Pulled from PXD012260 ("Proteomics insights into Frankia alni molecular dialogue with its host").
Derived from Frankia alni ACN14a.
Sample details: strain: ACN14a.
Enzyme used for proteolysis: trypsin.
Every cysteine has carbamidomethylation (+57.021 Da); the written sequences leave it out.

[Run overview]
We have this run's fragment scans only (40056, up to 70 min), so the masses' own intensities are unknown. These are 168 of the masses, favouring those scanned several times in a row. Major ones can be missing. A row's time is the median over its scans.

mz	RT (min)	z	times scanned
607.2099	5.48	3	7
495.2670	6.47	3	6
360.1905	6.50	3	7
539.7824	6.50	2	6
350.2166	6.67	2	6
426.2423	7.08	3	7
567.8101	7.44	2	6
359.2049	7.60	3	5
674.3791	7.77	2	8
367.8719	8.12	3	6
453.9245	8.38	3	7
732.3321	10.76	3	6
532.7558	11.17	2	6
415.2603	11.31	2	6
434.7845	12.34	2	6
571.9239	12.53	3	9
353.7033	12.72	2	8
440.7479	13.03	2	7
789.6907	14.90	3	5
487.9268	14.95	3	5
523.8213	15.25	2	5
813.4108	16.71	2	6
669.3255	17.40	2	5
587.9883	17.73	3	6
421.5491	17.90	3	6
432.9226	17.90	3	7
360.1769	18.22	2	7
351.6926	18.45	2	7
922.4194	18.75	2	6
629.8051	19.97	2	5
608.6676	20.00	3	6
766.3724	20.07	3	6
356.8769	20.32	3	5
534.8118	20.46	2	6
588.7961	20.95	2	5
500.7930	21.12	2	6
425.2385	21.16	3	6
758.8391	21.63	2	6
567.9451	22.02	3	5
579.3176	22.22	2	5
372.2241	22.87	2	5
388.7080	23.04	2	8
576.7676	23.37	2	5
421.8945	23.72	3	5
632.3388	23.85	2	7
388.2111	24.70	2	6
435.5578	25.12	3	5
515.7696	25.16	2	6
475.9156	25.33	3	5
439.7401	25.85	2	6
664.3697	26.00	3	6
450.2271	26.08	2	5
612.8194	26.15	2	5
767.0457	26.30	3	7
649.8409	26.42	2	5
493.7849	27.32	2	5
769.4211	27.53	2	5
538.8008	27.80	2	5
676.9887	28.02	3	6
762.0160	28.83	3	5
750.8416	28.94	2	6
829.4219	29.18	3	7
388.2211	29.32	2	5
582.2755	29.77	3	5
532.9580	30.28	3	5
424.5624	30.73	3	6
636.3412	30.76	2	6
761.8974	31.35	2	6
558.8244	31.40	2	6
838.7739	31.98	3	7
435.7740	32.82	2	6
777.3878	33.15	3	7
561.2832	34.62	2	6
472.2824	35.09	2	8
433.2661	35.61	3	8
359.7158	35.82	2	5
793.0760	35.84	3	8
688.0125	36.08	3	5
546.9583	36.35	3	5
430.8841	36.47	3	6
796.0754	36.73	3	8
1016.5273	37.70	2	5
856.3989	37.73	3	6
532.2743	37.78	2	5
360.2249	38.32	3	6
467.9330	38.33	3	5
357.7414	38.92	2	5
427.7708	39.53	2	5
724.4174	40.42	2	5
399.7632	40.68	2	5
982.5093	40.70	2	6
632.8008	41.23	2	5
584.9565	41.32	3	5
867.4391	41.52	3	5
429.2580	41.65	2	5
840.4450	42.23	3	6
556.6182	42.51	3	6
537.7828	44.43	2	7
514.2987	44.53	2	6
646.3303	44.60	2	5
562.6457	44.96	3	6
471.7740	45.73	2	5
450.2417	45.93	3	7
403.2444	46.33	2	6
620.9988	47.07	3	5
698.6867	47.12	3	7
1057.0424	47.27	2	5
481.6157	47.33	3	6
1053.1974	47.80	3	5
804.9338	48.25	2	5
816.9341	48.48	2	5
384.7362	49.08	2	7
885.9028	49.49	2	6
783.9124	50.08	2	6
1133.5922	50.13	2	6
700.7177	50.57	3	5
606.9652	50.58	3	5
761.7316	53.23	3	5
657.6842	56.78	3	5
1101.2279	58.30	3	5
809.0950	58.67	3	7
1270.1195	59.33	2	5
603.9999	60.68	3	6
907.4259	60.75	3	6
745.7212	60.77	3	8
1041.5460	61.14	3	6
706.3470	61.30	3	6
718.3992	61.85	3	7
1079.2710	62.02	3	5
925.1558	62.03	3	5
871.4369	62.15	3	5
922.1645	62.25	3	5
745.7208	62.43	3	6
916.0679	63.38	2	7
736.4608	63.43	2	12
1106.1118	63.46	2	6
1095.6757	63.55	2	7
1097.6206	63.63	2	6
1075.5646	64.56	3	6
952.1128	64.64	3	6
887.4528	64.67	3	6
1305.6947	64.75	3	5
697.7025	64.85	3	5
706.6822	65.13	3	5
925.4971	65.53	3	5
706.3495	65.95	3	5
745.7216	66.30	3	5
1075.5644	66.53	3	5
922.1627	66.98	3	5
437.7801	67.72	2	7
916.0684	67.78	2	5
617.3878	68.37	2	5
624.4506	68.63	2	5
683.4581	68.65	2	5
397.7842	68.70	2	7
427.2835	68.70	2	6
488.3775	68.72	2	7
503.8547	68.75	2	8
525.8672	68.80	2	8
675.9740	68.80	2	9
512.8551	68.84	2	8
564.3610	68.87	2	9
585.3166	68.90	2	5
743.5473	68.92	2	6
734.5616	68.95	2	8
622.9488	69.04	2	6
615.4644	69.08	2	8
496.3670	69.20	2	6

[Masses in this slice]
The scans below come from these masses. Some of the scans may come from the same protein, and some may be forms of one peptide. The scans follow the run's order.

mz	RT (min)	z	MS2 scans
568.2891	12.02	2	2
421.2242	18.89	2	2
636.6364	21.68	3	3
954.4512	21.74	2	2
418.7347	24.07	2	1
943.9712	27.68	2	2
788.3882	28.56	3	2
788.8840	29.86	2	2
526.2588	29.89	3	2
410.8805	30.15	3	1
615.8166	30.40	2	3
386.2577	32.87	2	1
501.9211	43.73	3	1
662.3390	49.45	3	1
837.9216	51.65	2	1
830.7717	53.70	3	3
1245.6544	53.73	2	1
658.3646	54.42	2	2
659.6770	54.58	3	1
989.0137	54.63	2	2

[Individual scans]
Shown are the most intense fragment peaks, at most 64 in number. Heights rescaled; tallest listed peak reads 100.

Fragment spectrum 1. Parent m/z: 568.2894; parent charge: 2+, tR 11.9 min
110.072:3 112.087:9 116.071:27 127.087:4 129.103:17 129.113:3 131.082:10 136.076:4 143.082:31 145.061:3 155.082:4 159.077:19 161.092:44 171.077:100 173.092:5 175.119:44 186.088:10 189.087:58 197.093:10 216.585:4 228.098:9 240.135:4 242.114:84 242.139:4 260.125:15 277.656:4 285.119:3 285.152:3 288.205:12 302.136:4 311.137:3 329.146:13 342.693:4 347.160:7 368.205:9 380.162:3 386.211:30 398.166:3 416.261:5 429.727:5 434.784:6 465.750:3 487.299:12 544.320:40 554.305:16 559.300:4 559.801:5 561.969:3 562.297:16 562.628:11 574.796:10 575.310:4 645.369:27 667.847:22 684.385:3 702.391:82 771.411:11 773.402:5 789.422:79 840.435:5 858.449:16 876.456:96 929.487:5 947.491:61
Best hit: STASSGTGAQIR (prob. 99%)
Matched peaks: imm(R-NH3) at 112.087 | imm(R) at 129.113 | internal AS-CO at 131.082 | internal SG at 145.061 | internal TA-H2O at 155.082 | internal AS at 159.077 | a2 at 161.092 | b2-H2O at 171.077 | internal TA at 173.092 | y1 at 175.119 | b2 at 189.087 | b3-H2O at 242.114 | b3 at 260.125 | y2 at 288.205 | b4-H2O at 329.146 | y7-H2O++ at 342.693 | b4 at 347.160 | y8-H2O++ at 386.211 | y3 at 416.261 | y9-H2O++ at 429.727 | y4 at 487.299 | y5 at 544.320 | y6 at 645.369 | y7-H2O at 684.385 | y7 at 702.391 | y8-H2O at 771.411 | y8 at 789.422 | y9-H2O at 858.449 | y9 at 876.456 | y10-H2O at 929.487 | y10 at 947.491

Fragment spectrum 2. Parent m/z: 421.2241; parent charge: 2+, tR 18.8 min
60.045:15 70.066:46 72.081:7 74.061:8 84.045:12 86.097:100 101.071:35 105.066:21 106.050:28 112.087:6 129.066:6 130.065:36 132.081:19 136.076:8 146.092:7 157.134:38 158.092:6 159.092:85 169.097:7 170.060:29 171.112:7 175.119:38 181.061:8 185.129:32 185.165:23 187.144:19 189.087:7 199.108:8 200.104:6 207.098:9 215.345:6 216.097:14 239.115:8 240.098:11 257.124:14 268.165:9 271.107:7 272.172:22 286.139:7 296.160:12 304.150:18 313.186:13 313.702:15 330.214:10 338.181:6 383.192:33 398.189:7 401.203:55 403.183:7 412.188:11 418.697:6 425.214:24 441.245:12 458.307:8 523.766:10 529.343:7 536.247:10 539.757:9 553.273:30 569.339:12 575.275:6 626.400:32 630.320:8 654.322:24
Best hit: LAQQPPTS (prob. 99%)
Matched peaks: imm(S) at 60.045 | imm(P) at 70.066 | imm(T) at 74.061 | imm(Q-NH3) at 84.045 | imm(L/I) at 86.097 | imm(Q) at 101.071 | y1 at 106.050 | a2 at 157.134 | b2 at 185.129 | y2-H2O at 189.087 | y2 at 207.098 | y3-H2O at 286.139 | b3-NH3 at 296.160 | y3 at 304.150 | b3 at 313.186 | y4-H2O at 383.192 | y4 at 401.203 | internal AQQP at 425.214 | b4 at 441.245

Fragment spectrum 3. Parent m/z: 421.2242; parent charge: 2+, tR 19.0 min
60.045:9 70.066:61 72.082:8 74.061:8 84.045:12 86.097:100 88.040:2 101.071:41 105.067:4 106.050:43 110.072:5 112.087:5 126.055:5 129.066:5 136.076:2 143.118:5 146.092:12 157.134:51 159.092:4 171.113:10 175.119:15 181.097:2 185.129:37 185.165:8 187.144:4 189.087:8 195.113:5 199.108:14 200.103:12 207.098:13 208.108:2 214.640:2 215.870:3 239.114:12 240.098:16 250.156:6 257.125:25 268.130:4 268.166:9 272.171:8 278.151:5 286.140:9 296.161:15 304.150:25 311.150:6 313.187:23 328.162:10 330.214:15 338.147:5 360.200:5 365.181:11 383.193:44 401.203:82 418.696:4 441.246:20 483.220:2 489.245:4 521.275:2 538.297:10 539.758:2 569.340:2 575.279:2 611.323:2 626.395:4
Same precursor as scan 2 and at about the same time. The peaks in common include that scan's b2, b3, b4, y1, y2, y3 and y4.
Best hit: LAQQPPTS (prob. 99%)
Matched peaks: imm(S) at 60.045 | imm(P) at 70.066 | imm(T) at 74.061 | imm(Q-NH3) at 84.045 | imm(L/I) at 86.097 | y1-H2O at 88.040 | imm(Q) at 101.071 | y1 at 106.050 | a2 at 157.134 | internal PT-CO at 171.113 | internal PT-H2O at 181.097 | b2 at 185.129 | y2-H2O at 189.087 | internal PP at 195.113 | internal PT at 199.108 | internal AQ at 200.103 | y2 at 207.098 | internal QQ at 257.125 | y3-H2O at 286.140 | b3-NH3 at 296.161 | y3 at 304.150 | b3 at 313.187 | internal AQQ at 328.162 | y4-H2O at 383.193 | y4 at 401.203 | b4 at 441.246 | b5-NH3 at 521.275 | b5 at 538.297

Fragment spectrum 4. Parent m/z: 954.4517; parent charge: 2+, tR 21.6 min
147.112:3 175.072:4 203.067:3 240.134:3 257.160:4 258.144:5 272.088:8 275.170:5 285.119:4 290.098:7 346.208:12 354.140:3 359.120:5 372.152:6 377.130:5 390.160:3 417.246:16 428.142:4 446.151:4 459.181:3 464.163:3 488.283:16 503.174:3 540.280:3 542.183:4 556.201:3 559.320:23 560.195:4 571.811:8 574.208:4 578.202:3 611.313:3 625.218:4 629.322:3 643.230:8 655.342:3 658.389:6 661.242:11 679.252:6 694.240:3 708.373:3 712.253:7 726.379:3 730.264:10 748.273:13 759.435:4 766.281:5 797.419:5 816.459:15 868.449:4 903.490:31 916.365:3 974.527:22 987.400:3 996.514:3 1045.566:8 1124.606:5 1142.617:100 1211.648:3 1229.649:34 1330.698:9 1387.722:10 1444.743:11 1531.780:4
Best hit: SSDSSGGTSPAASGTVAAAAQK (prob. 99%)
Matched peaks: y1 at 147.112 | b2 at 175.072 | internal SD at 203.067 | internal PAA at 240.134 | y2-H2O at 257.160 | y2-NH3 at 258.144 | b3-H2O at 272.088 | y2 at 275.170 | b3 at 290.098 | y3 at 346.208 | b4-H2O at 359.120 | b4 at 377.130 | y4 at 417.246 | b5-H2O at 446.151 | b5 at 464.163 | y5 at 488.283 | b6-H2O at 503.174 | y6 at 559.320 | b7-H2O at 560.195 | y13++ at 571.811 | b7 at 578.202 | y7 at 658.389 | b8-H2O at 661.242 | b8 at 679.252 | b9-H2O at 748.273 | y8 at 759.435 | b9 at 766.281 | y9 at 816.459 | y10 at 903.490 | b11-H2O at 916.365 | y11 at 974.527 | b12-H2O at 987.400 | y12 at 1045.566 | y13-H2O at 1124.606 | y13 at 1142.617 | y14-H2O at 1211.648 | y14 at 1229.649 | y15 at 1330.698 | y16 at 1387.722 | y17 at 1444.743 | y18 at 1531.780

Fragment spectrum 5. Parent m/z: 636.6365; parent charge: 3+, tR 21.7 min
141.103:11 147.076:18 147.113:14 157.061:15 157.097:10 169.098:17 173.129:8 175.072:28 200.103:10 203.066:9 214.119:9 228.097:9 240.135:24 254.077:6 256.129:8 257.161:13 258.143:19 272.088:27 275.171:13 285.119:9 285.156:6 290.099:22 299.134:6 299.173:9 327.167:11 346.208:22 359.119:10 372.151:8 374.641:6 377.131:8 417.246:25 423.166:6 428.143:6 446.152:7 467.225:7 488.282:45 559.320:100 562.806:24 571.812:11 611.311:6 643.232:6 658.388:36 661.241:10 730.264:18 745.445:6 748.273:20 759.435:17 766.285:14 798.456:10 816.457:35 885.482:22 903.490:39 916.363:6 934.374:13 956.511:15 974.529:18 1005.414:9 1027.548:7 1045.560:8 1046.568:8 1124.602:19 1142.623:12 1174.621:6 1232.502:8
Same neutral mass as scan 4, at another charge and at about the same time. Recurring here: scan 4's y7, y8, y9, y10, y11, y12, y13 and y13++.
Best hit: SSDSSGGTSPAASGTVAAAAQK (prob. 99%)
Matched peaks: internal PA-CO at 141.103 | a2 at 147.076 | y1 at 147.113 | b2-H2O at 157.061 | internal PA at 169.098 | b2 at 175.072 | internal AQ at 200.103 | internal SD at 203.066 | internal AAA at 214.119 | internal PAA at 240.135 | internal SPA at 256.129 | y2-H2O at 257.161 | y2-NH3 at 258.143 | b3-H2O at 272.088 | y2 at 275.171 | internal AAAA at 285.156 | b3 at 290.099 | internal SPAA at 327.167 | y3 at 346.208 | b4-H2O at 359.119 | b4 at 377.131 | y4 at 417.246 | b5-H2O at 446.152 | y5 at 488.282 | y6 at 559.320 | y13-H2O++ at 562.806 | y13++ at 571.812 | y7 at 658.388 | b8-H2O at 661.241 | b9-H2O at 748.273 | y8 at 759.435 | b9 at 766.285 | y9 at 816.457 | y10-H2O at 885.482 | y10 at 903.490 | b11-H2O at 916.363 | b11 at 934.374 | y11-H2O at 956.511 | y11 at 974.529 | b12 at 1005.414 | y12-H2O at 1027.548 | y12 at 1045.560 | y12 13C at 1046.568 | y13-H2O at 1124.602 | y13 at 1142.623 | b15-H2O at 1232.502

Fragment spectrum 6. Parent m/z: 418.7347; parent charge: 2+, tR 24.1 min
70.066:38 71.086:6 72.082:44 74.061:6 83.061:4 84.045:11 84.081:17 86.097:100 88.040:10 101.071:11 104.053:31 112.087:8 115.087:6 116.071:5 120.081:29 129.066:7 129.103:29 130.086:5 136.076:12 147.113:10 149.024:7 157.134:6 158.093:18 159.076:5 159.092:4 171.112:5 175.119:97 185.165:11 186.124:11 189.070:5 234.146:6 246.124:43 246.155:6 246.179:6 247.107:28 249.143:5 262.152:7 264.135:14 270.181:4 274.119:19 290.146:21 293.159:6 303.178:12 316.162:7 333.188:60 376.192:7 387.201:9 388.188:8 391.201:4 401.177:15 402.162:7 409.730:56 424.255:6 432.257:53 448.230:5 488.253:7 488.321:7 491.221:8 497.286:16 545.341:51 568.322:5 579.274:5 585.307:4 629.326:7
Best hit: QYLVSAR (prob. 99%)
Matched peaks: imm(V) at 72.082 | imm(Q-NH3) at 84.045 | imm(L/I) at 86.097 | a1 at 101.071 | imm(R-NH3) at 112.087 | imm(Y) at 136.076 | y1-NH3 at 158.093 | internal SA at 159.076 | y1 at 175.119 | y2 at 246.155 | a2 at 264.135 | b2-H2O at 274.119 | y3-NH3 at 316.162 | y3 at 333.188 | b3-H2O at 387.201 | b3-NH3 at 388.188 | prec-H2O++ at 409.730 | y4 at 432.257 | y5 at 545.341

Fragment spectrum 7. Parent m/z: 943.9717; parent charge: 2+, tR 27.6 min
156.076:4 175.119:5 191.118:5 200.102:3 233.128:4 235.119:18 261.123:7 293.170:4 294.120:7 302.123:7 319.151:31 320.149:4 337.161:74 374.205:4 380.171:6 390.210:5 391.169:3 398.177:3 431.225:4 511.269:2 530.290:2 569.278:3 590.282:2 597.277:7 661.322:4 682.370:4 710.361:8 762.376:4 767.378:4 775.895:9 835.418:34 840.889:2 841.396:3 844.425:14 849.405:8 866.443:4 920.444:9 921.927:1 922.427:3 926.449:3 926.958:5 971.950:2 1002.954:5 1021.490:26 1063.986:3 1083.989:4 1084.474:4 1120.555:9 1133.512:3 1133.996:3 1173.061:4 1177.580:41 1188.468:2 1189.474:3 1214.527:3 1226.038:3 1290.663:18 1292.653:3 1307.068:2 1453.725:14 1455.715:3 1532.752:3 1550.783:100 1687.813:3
Best hit: AQHPYLGVTASTAAENTR (prob. 99%)
Matched peaks: y1 at 175.119 | b2 at 200.102 | internal PY-CO at 233.128 | internal HP at 235.119 | internal PY at 261.123 | b3-H2O at 319.151 | b3 at 337.161 | internal PYL at 374.205 | y3 at 390.210 | internal PYLG at 431.225 | internal HPYL at 511.269 | a5 at 569.278 | y5 at 590.282 | b5 at 597.277 | y6 at 661.322 | a6 at 682.370 | b6 at 710.361 | y7 at 762.376 | b7 at 767.378 | y15++ at 775.895 | y16-H2O++ at 835.418 | y16++ at 844.425 | y8 at 849.405 | b8 at 866.443 | y9 at 920.444 | y10 at 1021.490 | y11 at 1120.555 | y12 at 1177.580 | y13 at 1290.663 | y14 at 1453.725 | y15-H2O at 1532.752 | y15 at 1550.783 | y16 at 1687.813

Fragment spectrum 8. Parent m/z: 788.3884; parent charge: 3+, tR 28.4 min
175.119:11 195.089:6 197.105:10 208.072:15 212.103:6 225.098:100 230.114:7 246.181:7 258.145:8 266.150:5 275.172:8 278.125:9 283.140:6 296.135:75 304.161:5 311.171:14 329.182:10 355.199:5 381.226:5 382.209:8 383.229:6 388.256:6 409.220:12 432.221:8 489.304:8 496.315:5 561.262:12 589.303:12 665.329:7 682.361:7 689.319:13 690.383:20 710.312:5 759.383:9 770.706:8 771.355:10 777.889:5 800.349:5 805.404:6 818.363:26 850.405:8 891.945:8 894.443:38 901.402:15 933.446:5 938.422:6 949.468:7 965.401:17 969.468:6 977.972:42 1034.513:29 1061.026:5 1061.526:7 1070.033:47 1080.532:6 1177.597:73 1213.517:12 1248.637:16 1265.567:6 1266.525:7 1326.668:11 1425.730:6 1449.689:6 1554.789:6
Best hit: SHAIGDEVEVTYTRN(+0.98)GQTGTVK (prob. 98%)
Matched peaks: a2 at 197.105 | internal QT-H2O at 212.103 | b2 at 225.098 | internal QT at 230.114 | y2 at 246.181 | internal GTV at 258.145 | b3-H2O at 278.125 | b3 at 296.135 | a4 at 381.226 | b4 at 409.220 | y7 at 690.383 | b7 at 710.312 | y14++ at 777.889 | y8 at 805.404 | y16++ at 891.945 | b9 at 938.422 | y17++ at 949.468 | y18++ at 977.972 | y19++ at 1034.513 | y20-H2O++ at 1061.026 | y20-NH3++ at 1061.526 | y20++ at 1070.033 | y12 at 1326.668 | y13 at 1425.730 | y14 at 1554.789

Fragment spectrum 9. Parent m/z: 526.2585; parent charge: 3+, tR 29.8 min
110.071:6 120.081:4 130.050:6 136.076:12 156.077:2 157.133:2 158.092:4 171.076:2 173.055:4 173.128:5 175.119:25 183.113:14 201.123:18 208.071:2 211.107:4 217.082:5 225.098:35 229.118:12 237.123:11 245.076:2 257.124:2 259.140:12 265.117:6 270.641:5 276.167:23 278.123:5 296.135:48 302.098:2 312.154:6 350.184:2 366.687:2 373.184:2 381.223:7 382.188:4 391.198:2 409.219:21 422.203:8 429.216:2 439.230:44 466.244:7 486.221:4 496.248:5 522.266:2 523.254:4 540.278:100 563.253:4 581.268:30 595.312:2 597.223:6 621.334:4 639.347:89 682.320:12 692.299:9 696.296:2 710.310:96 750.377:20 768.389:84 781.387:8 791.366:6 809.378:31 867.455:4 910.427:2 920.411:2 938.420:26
Compared with scan 8, the neutral mass is about 786.39 Da lighter. Recurring here: that scan's b2, b3, b4, b7 and b9. Moved by the same mass: that scan's y12 to 540.278 (y4 here), y13 to 639.347 (y5 here), y14 to 768.389 (y6 here).
Best hit: SHAIGDEVEVTYTR (prob. 99%)
Matched peaks: imm(H) at 110.071 | imm(Y) at 136.076 | y1-NH3 at 158.092 | internal GD at 173.055 | internal VT-CO at 173.128 | y1 at 175.119 | internal VT-H2O at 183.113 | internal VT at 201.123 | internal EV-H2O at 211.107 | internal DE-CO at 217.082 | b2 at 225.098 | internal EV at 229.118 | internal TY-CO at 237.123 | internal DE at 245.076 | y2-NH3 at 259.140 | internal TY at 265.117 | y4++ at 270.641 | y2 at 276.167 | b3-H2O at 278.123 | b3 at 296.135 | internal GDE at 302.098 | a4 at 381.223 | b4 at 409.219 | y3-NH3 at 422.203 | y3 at 439.230 | b5 at 466.244 | y4-H2O at 522.266 | y4-NH3 at 523.254 | y4 at 540.278 | b6-H2O at 563.253 | b6 at 581.268 | y5-H2O at 621.334 | y5 at 639.347 | a7 at 682.320 | b7-H2O at 692.299 | b7 at 710.310 | y6-H2O at 750.377 | y6 at 768.389 | a8 at 781.387 | b8-H2O at 791.366 | b8 at 809.378 | y7 at 867.455 | a9 at 910.427 | b9-H2O at 920.411 | b9 at 938.420

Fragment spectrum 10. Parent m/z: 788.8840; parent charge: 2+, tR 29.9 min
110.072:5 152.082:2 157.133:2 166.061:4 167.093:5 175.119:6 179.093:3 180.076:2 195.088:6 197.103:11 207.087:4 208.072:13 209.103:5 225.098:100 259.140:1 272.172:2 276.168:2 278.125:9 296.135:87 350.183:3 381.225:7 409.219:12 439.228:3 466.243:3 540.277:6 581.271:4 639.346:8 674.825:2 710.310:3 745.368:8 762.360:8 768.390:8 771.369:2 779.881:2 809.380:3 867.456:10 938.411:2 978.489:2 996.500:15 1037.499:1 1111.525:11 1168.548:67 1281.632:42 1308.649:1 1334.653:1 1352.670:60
The same neutral mass as scan 9, at another charge and at about the same time. Recurring here: scan 9's b8, y1, y2, y3, y4, y5, y6 and y7.
Best hit: SHAIGDEVEVTYTR (prob. 99%)
Matched peaks: imm(H) at 110.072 | y1 at 175.119 | a2 at 197.103 | b2-H2O at 207.087 | internal HA at 209.103 | b2 at 225.098 | y2-NH3 at 259.140 | y2 at 276.168 | b3-H2O at 278.125 | b3 at 296.135 | a4 at 381.225 | b4 at 409.219 | y3 at 439.228 | b5 at 466.243 | y4 at 540.277 | b6 at 581.271 | y5 at 639.346 | b7 at 710.310 | y13++ at 745.368 | y6 at 768.390 | prec-H2O++ at 779.881 | b8 at 809.380 | y7 at 867.456 | y8-H2O at 978.489 | y8 at 996.500 | b10 at 1037.499 | y9 at 1111.525 | y10 at 1168.548 | y11 at 1281.632 | y12-H2O at 1334.653 | y12 at 1352.670

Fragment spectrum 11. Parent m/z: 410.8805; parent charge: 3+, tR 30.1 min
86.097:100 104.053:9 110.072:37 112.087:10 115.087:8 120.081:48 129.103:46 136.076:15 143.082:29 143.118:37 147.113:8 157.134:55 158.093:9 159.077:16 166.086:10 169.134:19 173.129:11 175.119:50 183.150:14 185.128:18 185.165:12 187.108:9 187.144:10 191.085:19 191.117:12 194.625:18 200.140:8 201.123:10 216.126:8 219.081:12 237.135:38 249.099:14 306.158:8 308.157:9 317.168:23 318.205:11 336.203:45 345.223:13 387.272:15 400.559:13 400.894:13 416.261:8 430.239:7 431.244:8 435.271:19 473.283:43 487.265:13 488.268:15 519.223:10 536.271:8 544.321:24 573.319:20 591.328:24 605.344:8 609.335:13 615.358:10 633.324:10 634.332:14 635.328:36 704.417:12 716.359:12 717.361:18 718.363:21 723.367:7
Best hit: SMVSGGPAAGAGLR (prob. 99%)
Matched peaks: imm(L/I) at 86.097 | imm(M) at 104.053 | imm(R-NH3) at 112.087 | y1-NH3 at 158.093 | y1 at 175.119 | a2 at 191.085 | b2 at 219.081 | y3 at 345.223 | y4 at 416.261 | y5 at 473.283 | b6 at 519.223 | y6 at 544.321 | y7 at 615.358

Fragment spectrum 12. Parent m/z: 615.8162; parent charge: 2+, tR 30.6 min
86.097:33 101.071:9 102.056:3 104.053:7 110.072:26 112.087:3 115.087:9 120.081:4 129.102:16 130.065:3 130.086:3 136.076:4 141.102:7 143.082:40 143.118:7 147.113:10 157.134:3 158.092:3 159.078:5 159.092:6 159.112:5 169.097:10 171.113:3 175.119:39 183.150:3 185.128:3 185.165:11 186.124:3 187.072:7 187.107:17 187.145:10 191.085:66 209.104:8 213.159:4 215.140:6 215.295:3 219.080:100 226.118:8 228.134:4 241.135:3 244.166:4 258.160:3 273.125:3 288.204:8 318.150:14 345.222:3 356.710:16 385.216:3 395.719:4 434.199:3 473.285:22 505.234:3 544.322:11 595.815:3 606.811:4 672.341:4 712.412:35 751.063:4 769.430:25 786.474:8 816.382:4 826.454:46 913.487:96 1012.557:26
Same neutral mass as scan 11, at another charge and at about the same time. Recurring here: scan 11's b2, y1, y3, y5 and y6.
Best hit: SMVSGGPAAGAGLR (prob. 99%)
Matched peaks: imm(L/I) at 86.097 | imm(M) at 104.053 | imm(R-NH3) at 112.087 | internal AA-CO at 115.087 | internal PA-CO at 141.102 | internal AA at 143.082 | internal GL-CO at 143.118 | y1-NH3 at 158.092 | internal VS-CO at 159.112 | internal PA at 169.097 | internal GL at 171.113 | y1 at 175.119 | internal VS at 187.107 | a2 at 191.085 | b2 at 219.080 | internal GPA at 226.118 | y2 at 288.204 | b3 at 318.150 | y3 at 345.222 | y8++ at 356.710 | y9++ at 385.216 | y5 at 473.285 | y6 at 544.322 | prec-H2O++ at 606.811 | y8 at 712.412 | y9 at 769.430 | y10 at 826.454 | y11 at 913.487 | y12 at 1012.557

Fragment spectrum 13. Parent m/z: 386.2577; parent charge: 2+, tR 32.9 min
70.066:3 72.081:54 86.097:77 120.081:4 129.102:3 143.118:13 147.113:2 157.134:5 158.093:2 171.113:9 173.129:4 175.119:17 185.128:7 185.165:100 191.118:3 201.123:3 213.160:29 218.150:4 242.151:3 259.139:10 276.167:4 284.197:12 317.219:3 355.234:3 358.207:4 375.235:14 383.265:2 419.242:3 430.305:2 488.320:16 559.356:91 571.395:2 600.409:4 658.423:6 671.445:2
Best hit: LVALVTR (prob. 99%)
Matched peaks: imm(V) at 72.081 | imm(L/I) at 86.097 | internal AL-CO at 157.134 | y1-NH3 at 158.093 | internal VT-CO at 173.129 | y1 at 175.119 | internal AL at 185.128 | a2 at 185.165 | internal VT at 201.123 | b2 at 213.160 | y2-NH3 at 259.139 | y2 at 276.167 | b3 at 284.197 | y3-NH3 at 358.207 | y3 at 375.235 | internal VALV at 383.265 | y4 at 488.320 | y5 at 559.356 | y6 at 658.423
Probable co-eluting peptide: VAGLLVAK (2+), giving y1 at 147.113 | b2 at 171.113 | y2 at 218.150 | y3 at 317.219 | y4 at 430.305 | y6 at 600.409 | y7 at 671.445

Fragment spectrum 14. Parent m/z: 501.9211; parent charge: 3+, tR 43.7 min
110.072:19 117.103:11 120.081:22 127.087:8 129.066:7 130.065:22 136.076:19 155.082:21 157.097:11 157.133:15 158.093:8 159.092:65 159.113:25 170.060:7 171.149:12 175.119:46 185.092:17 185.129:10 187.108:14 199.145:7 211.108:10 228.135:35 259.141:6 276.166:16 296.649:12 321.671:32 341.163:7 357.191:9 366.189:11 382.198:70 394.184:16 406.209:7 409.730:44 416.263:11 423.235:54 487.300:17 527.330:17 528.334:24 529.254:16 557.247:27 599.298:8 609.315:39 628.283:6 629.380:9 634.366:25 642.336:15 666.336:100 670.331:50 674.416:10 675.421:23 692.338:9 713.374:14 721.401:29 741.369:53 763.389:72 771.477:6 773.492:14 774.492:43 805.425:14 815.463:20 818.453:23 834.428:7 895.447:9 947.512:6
Best hit: AGGAHYLAPGWFTR (prob. 99%)
Matched peaks: imm(H) at 110.072 | imm(F) at 120.081 | internal PG-CO at 127.087 | b2 at 129.066 | imm(Y) at 136.076 | internal PG at 155.082 | a3 at 158.093 | imm(W) at 159.092 | y1 at 175.119 | y2-NH3 at 259.141 | y2 at 276.166 | y4-NH3++ at 296.649 | internal PGW at 341.163 | a5 at 366.189 | y6++ at 382.198 | b5 at 394.184 | y3-NH3 at 406.209 | y3 at 423.235 | a6 at 529.254 | b6 at 557.247 | y4 at 609.315 | a7 at 642.336 | y5 at 666.336 | b7 at 670.331 | a8 at 713.374 | b8 at 741.369 | y6 at 763.389 | y7 at 834.428 | b10 at 895.447 | y8 at 947.512
Probable co-eluting peptide: LAPSFAALGR (2+), giving b2 at 185.129 | y4 at 416.263 | y5 at 487.300 | y6 at 634.366 | y7 at 721.401 | y8 at 818.453

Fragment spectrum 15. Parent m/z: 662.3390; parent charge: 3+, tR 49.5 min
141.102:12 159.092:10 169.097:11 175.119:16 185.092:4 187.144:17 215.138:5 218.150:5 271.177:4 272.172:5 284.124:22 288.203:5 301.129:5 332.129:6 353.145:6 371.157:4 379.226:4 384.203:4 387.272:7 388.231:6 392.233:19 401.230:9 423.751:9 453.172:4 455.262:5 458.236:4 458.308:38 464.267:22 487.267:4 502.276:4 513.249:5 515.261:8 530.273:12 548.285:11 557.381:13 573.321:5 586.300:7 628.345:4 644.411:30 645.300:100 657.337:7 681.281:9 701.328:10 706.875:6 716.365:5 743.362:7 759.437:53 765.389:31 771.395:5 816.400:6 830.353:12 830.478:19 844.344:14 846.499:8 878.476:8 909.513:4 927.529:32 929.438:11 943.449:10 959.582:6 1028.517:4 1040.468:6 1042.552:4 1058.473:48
Best hit: TLYHADELDPADSVAVLR (prob. 99%)
Matched peaks: internal PA-CO at 141.102 | internal PA at 169.097 | y1 at 175.119 | a2 at 187.144 | b2 at 215.138 | y2-NH3 at 271.177 | internal DPA at 284.124 | y2 at 288.203 | internal YH at 301.129 | internal PADS at 371.157 | y3 at 387.272 | internal HADE at 453.172 | y9-H2O++ at 455.262 | y4 at 458.308 | y9++ at 464.267 | a4 at 487.267 | b4 at 515.261 | y5 at 557.381 | b5 at 586.300 | y6 at 644.411 | b6 at 701.328 | y7 at 759.437 | y8 at 830.478 | y9-H2O at 909.513 | y9 at 927.529 | b8 at 943.449 | b9-H2O at 1040.468 | y10 at 1042.552 | b9 at 1058.473
Probable co-eluting peptide: RHLPVTAALVWDAVGEPR (3+), giving y2 at 272.172 | y4 at 458.236 | y6 at 628.345 | b8 at 846.499 | b9 at 959.582 | y9 at 1028.517

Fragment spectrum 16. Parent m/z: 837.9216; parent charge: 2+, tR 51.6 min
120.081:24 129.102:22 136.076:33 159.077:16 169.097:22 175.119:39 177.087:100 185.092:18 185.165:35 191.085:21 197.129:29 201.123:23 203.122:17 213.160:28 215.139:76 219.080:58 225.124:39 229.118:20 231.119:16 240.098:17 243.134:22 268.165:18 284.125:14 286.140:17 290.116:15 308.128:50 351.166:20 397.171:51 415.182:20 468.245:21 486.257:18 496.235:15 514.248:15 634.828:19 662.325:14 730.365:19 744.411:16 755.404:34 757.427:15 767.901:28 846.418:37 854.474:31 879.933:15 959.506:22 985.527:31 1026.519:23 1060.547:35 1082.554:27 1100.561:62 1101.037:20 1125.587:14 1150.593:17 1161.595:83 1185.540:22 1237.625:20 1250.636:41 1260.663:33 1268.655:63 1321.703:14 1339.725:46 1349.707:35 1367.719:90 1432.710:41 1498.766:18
Best hit: no reliable match

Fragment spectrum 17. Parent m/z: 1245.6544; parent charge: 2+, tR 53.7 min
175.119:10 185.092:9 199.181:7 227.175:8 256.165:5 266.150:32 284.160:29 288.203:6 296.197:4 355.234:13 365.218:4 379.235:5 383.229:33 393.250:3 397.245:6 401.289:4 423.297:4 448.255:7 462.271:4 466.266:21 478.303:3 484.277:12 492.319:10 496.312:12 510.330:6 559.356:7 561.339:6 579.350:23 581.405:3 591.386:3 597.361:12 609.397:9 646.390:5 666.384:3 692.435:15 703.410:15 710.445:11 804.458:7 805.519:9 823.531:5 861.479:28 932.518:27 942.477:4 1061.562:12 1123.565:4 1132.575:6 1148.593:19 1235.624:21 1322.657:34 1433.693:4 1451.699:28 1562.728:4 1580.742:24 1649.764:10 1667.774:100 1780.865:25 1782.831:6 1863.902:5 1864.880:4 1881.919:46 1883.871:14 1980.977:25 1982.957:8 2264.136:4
Best hit: ILPSVVTISEESSSEAGTGSGTIIR (prob. 99%)
Matched peaks: y1 at 175.119 | internal PS at 185.092 | a2 at 199.181 | b2 at 227.175 | internal PSV-H2O at 266.150 | internal PSV at 284.160 | y2 at 288.203 | internal PSVV at 383.229 | b4-H2O at 393.250 | internal LPSV at 397.245 | y3 at 401.289 | internal PSVVT at 484.277 | b5-H2O at 492.319 | b5 at 510.330 | y5 at 559.356 | a6 at 581.405 | b6-H2O at 591.386 | internal PSVVTI at 597.361 | b6 at 609.397 | y6 at 646.390 | b7-H2O at 692.435 | y7 at 703.410 | b7 at 710.445 | y8 at 804.458 | b8-H2O at 805.519 | b8 at 823.531 | y9 at 861.479 | y10 at 932.518 | y11 at 1061.562 | y23-H2O++ at 1123.565 | y23++ at 1132.575 | y12 at 1148.593 | y13 at 1235.624 | y14 at 1322.657 | y15-H2O at 1433.693 | y15 at 1451.699 | y16-H2O at 1562.728 | y16 at 1580.742 | y17-H2O at 1649.764 | y17 at 1667.774 | y18 at 1780.865 | y19-H2O at 1863.902 | y19-NH3 at 1864.880 | y19 at 1881.919 | y20 at 1980.977 | y23 at 2264.136

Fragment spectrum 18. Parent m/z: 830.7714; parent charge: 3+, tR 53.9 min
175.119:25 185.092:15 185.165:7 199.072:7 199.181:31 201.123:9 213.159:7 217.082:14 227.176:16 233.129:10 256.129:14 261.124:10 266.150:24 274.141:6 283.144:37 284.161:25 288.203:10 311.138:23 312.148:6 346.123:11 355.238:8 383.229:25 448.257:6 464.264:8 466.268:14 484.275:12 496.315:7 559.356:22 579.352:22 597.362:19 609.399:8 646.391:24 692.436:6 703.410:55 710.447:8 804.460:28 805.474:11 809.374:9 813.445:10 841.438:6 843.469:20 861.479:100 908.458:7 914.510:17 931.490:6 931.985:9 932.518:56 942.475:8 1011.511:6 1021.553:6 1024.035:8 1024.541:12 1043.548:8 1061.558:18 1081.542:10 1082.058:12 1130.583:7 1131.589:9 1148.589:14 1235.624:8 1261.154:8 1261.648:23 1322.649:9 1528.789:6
Same neutral mass as scan 17, in a different charge state and at about the same time. Recurring here: scan 17's y7, y8, y9, y10, y11, y12, y13 and y14.
Best hit: ILPSVVTISEESSSEAGTGSGTIIR (prob. 99%)
Matched peaks: y1 at 175.119 | internal PS at 185.092 | internal SE-H2O at 199.072 | a2 at 199.181 | internal VT at 201.123 | internal SE at 217.082 | b2 at 227.176 | internal PSV-H2O at 266.150 | internal PSV at 284.161 | y2 at 288.203 | internal SEE at 346.123 | internal PSVV at 383.229 | internal PSVVT at 484.275 | y5 at 559.356 | internal PSVVTI at 597.362 | b6 at 609.399 | y6 at 646.391 | b7-H2O at 692.436 | y7 at 703.410 | b7 at 710.447 | y8 at 804.460 | y9-H2O at 843.469 | y9 at 861.479 | y10-H2O at 914.510 | y10 at 932.518 | y11-H2O at 1043.548 | y11 at 1061.558 | y12-H2O at 1130.583 | y12-H2O 13C at 1131.589 | y12 at 1148.589 | y13 at 1235.624 | y14 at 1322.649

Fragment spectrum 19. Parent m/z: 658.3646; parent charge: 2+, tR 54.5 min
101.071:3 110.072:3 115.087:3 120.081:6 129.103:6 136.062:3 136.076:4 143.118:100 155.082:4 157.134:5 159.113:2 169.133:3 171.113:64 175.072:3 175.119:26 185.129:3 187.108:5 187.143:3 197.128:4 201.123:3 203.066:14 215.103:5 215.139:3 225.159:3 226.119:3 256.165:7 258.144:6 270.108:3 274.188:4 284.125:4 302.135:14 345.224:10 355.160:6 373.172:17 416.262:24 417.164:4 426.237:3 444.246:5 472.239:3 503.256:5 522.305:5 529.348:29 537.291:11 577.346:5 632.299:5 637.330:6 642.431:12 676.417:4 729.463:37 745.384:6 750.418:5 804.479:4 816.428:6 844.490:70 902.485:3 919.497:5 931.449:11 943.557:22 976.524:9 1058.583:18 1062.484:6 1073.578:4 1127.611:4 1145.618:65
Best hit: AVSDVDSLIAAVR (prob. 99%)
Matched peaks: a2 at 143.118 | internal IA-CO at 157.134 | internal VS-CO at 159.113 | b2 at 171.113 | internal SD-CO at 175.072 | y1 at 175.119 | internal IA at 185.129 | internal VS at 187.108 | internal SL at 201.123 | internal SD at 203.066 | internal DV at 215.103 | internal IAA at 256.165 | b3 at 258.144 | y2 at 274.188 | internal VSD-H2O at 284.125 | internal VSD at 302.135 | y3 at 345.224 | b4-H2O at 355.160 | b4 at 373.172 | y4 at 416.262 | internal SDVD at 417.164 | a5 at 444.246 | b5 at 472.239 | y5 at 529.348 | y6 at 642.431 | y7 at 729.463 | y8 at 844.490 | y9 at 943.557 | y10 at 1058.583 | y11-H2O at 1127.611 | y11 at 1145.618

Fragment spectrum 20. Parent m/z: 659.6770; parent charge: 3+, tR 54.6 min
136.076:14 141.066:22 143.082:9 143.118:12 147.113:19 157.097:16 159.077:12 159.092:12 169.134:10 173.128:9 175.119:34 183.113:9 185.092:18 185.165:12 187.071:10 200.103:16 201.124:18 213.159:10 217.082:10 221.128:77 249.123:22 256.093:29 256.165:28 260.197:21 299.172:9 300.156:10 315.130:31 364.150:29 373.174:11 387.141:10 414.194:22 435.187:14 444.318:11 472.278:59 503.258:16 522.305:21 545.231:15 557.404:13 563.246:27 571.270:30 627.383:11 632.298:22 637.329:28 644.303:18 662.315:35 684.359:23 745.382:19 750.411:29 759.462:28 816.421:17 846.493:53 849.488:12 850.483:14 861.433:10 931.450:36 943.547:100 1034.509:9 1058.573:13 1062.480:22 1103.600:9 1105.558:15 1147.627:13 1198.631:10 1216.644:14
Best hit: TFDAQVVGTDPSSDLAIIK (prob. 99%)
Matched peaks: internal GT-H2O at 141.066 | y1 at 147.113 | internal VG at 157.097 | internal GT at 159.077 | internal PS at 185.092 | internal DA at 187.071 | internal AQ at 200.103 | internal TD at 217.082 | a2 at 221.128 | b2 at 249.123 | internal VVG at 256.165 | y2 at 260.197 | internal AQV at 299.172 | internal DLA at 300.156 | internal DAQ at 315.130 | b3 at 364.150 | internal VGTD at 373.174 | b4 at 435.187 | y4 at 444.318 | y9++ at 472.278 | b5-H2O at 545.231 | y5 at 557.404 | b5 at 563.246 | internal PSSDLA at 571.270 | b6-H2O at 644.303 | b6 at 662.315 | y7 at 759.462 | y8 at 846.493 | y9 at 943.547 | y10 at 1058.573 | y12-H2O at 1198.631 | y12 at 1216.644

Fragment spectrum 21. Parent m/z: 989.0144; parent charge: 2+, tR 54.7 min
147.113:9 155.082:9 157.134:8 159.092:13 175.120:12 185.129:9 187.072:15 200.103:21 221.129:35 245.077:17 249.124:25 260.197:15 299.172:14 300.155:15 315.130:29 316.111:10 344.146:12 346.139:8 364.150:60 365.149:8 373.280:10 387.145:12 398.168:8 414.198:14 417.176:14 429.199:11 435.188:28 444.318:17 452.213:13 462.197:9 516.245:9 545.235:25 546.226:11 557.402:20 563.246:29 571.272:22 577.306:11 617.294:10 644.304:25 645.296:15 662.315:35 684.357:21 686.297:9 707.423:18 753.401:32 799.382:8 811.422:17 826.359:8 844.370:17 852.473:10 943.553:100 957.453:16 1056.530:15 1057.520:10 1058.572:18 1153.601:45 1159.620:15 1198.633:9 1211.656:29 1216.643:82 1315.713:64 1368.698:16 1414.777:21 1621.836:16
Same neutral mass as scan 20, in a different charge state and at about the same time. Recurring here: that scan's b6, y1, y2, y4, y5, y9, y10 and y12.
Best hit: TFDAQVVGTDPSSDLAIIK (prob. 99%)
Matched peaks: y1 at 147.113 | internal LA-CO at 157.134 | internal LA at 185.129 | internal DA at 187.072 | internal AQ at 200.103 | a2 at 221.129 | b2 at 249.124 | y2 at 260.197 | internal AQV at 299.172 | internal DLA at 300.155 | internal DAQ at 315.130 | b3-H2O at 346.139 | b3 at 364.150 | y3 at 373.280 | internal DAQV at 414.198 | b4-H2O at 417.176 | b4 at 435.188 | y4 at 444.318 | internal FDAQ at 462.197 | b5-H2O at 545.235 | y5 at 557.402 | b5 at 563.246 | internal PSSDLA at 571.272 | b6-H2O at 644.304 | b6 at 662.315 | y9 at 943.553 | y10 at 1058.572 | y11 at 1159.620 | y12-H2O at 1198.633 | y12 at 1216.643 | y13 at 1315.713 | y14 at 1414.777

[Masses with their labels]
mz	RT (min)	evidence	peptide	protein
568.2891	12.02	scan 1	STASSGTGAQIR	Serine protease, heat shock protein (Q0RUG4)
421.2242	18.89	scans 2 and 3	LAQQPPTS	Serine protease, heat shock protein (Q0RUG4)
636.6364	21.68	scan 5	SSDSSGGTSPAASGTVAAAAQK	Serine protease, heat shock protein (Q0RUG4)
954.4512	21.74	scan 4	SSDSSGGTSPAASGTVAAAAQK	Serine protease, heat shock protein (Q0RUG4)
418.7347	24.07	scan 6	QYLVSAR	Deazaflavin-dependent nitroreductase (Q0RFH0)
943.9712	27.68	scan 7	AQHPYLGVTASTAAENTR	Serine protease, heat shock protein (Q0RUG4)
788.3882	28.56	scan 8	SHAIGDEVEVTYTRN(+0.98)GQTGTVK	Serine protease, heat shock protein (Q0RUG4)
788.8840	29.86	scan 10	SHAIGDEVEVTYTR	Serine protease, heat shock protein (Q0RUG4)
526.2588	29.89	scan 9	SHAIGDEVEVTYTR	Serine protease, heat shock protein (Q0RUG4)
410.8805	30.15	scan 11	SMVSGGPAAGAGLR	Serine protease, heat shock protein (Q0RUG4)
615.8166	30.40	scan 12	SMVSGGPAAGAGLR	Serine protease, heat shock protein (Q0RUG4)
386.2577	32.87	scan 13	LVALVTR	Deazaflavin-dependent nitroreductase (Q0RFH0)
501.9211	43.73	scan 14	AGGAHYLAPGWFTR	Deazaflavin-dependent nitroreductase (Q0RFH0)
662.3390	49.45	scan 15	TLYHADELDPADSVAVLR	Deazaflavin-dependent nitroreductase (Q0RFH0)
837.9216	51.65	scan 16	not assigned	-
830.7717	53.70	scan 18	ILPSVVTISEESSSEAGTGSGTIIR	Serine protease, heat shock protein (Q0RUG4)
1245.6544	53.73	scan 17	ILPSVVTISEESSSEAGTGSGTIIR	Serine protease, heat shock protein (Q0RUG4)
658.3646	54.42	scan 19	AVSDVDSLIAAVR	Serine protease, heat shock protein (Q0RUG4)
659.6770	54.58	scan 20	TFDAQVVGTDPSSDLAIIK	Serine protease, heat shock protein (Q0RUG4)
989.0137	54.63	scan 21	TFDAQVVGTDPSSDLAIIK	Serine protease, heat shock protein (Q0RUG4)

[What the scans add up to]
- Scans 1, 2, 3, 4, 5, 7, 8, 9, 10, 11, 12, 17, 18, 19, 20 and 21: 10 peptides of Serine protease, heat shock protein (FRAAL0094, Q0RUG4). These scans cover residues 40-86, 116-134, 273-316, 328-362 and 365-372 of its 372 residues.
- Scans 6, 13, 14 and 15: 4 peptides of Deazaflavin-dependent nitroreductase (FRAAL5133, Q0RFH0). These scans cover residues 12-25, 31-37, 72-78 and 103-120 of its 161 residues.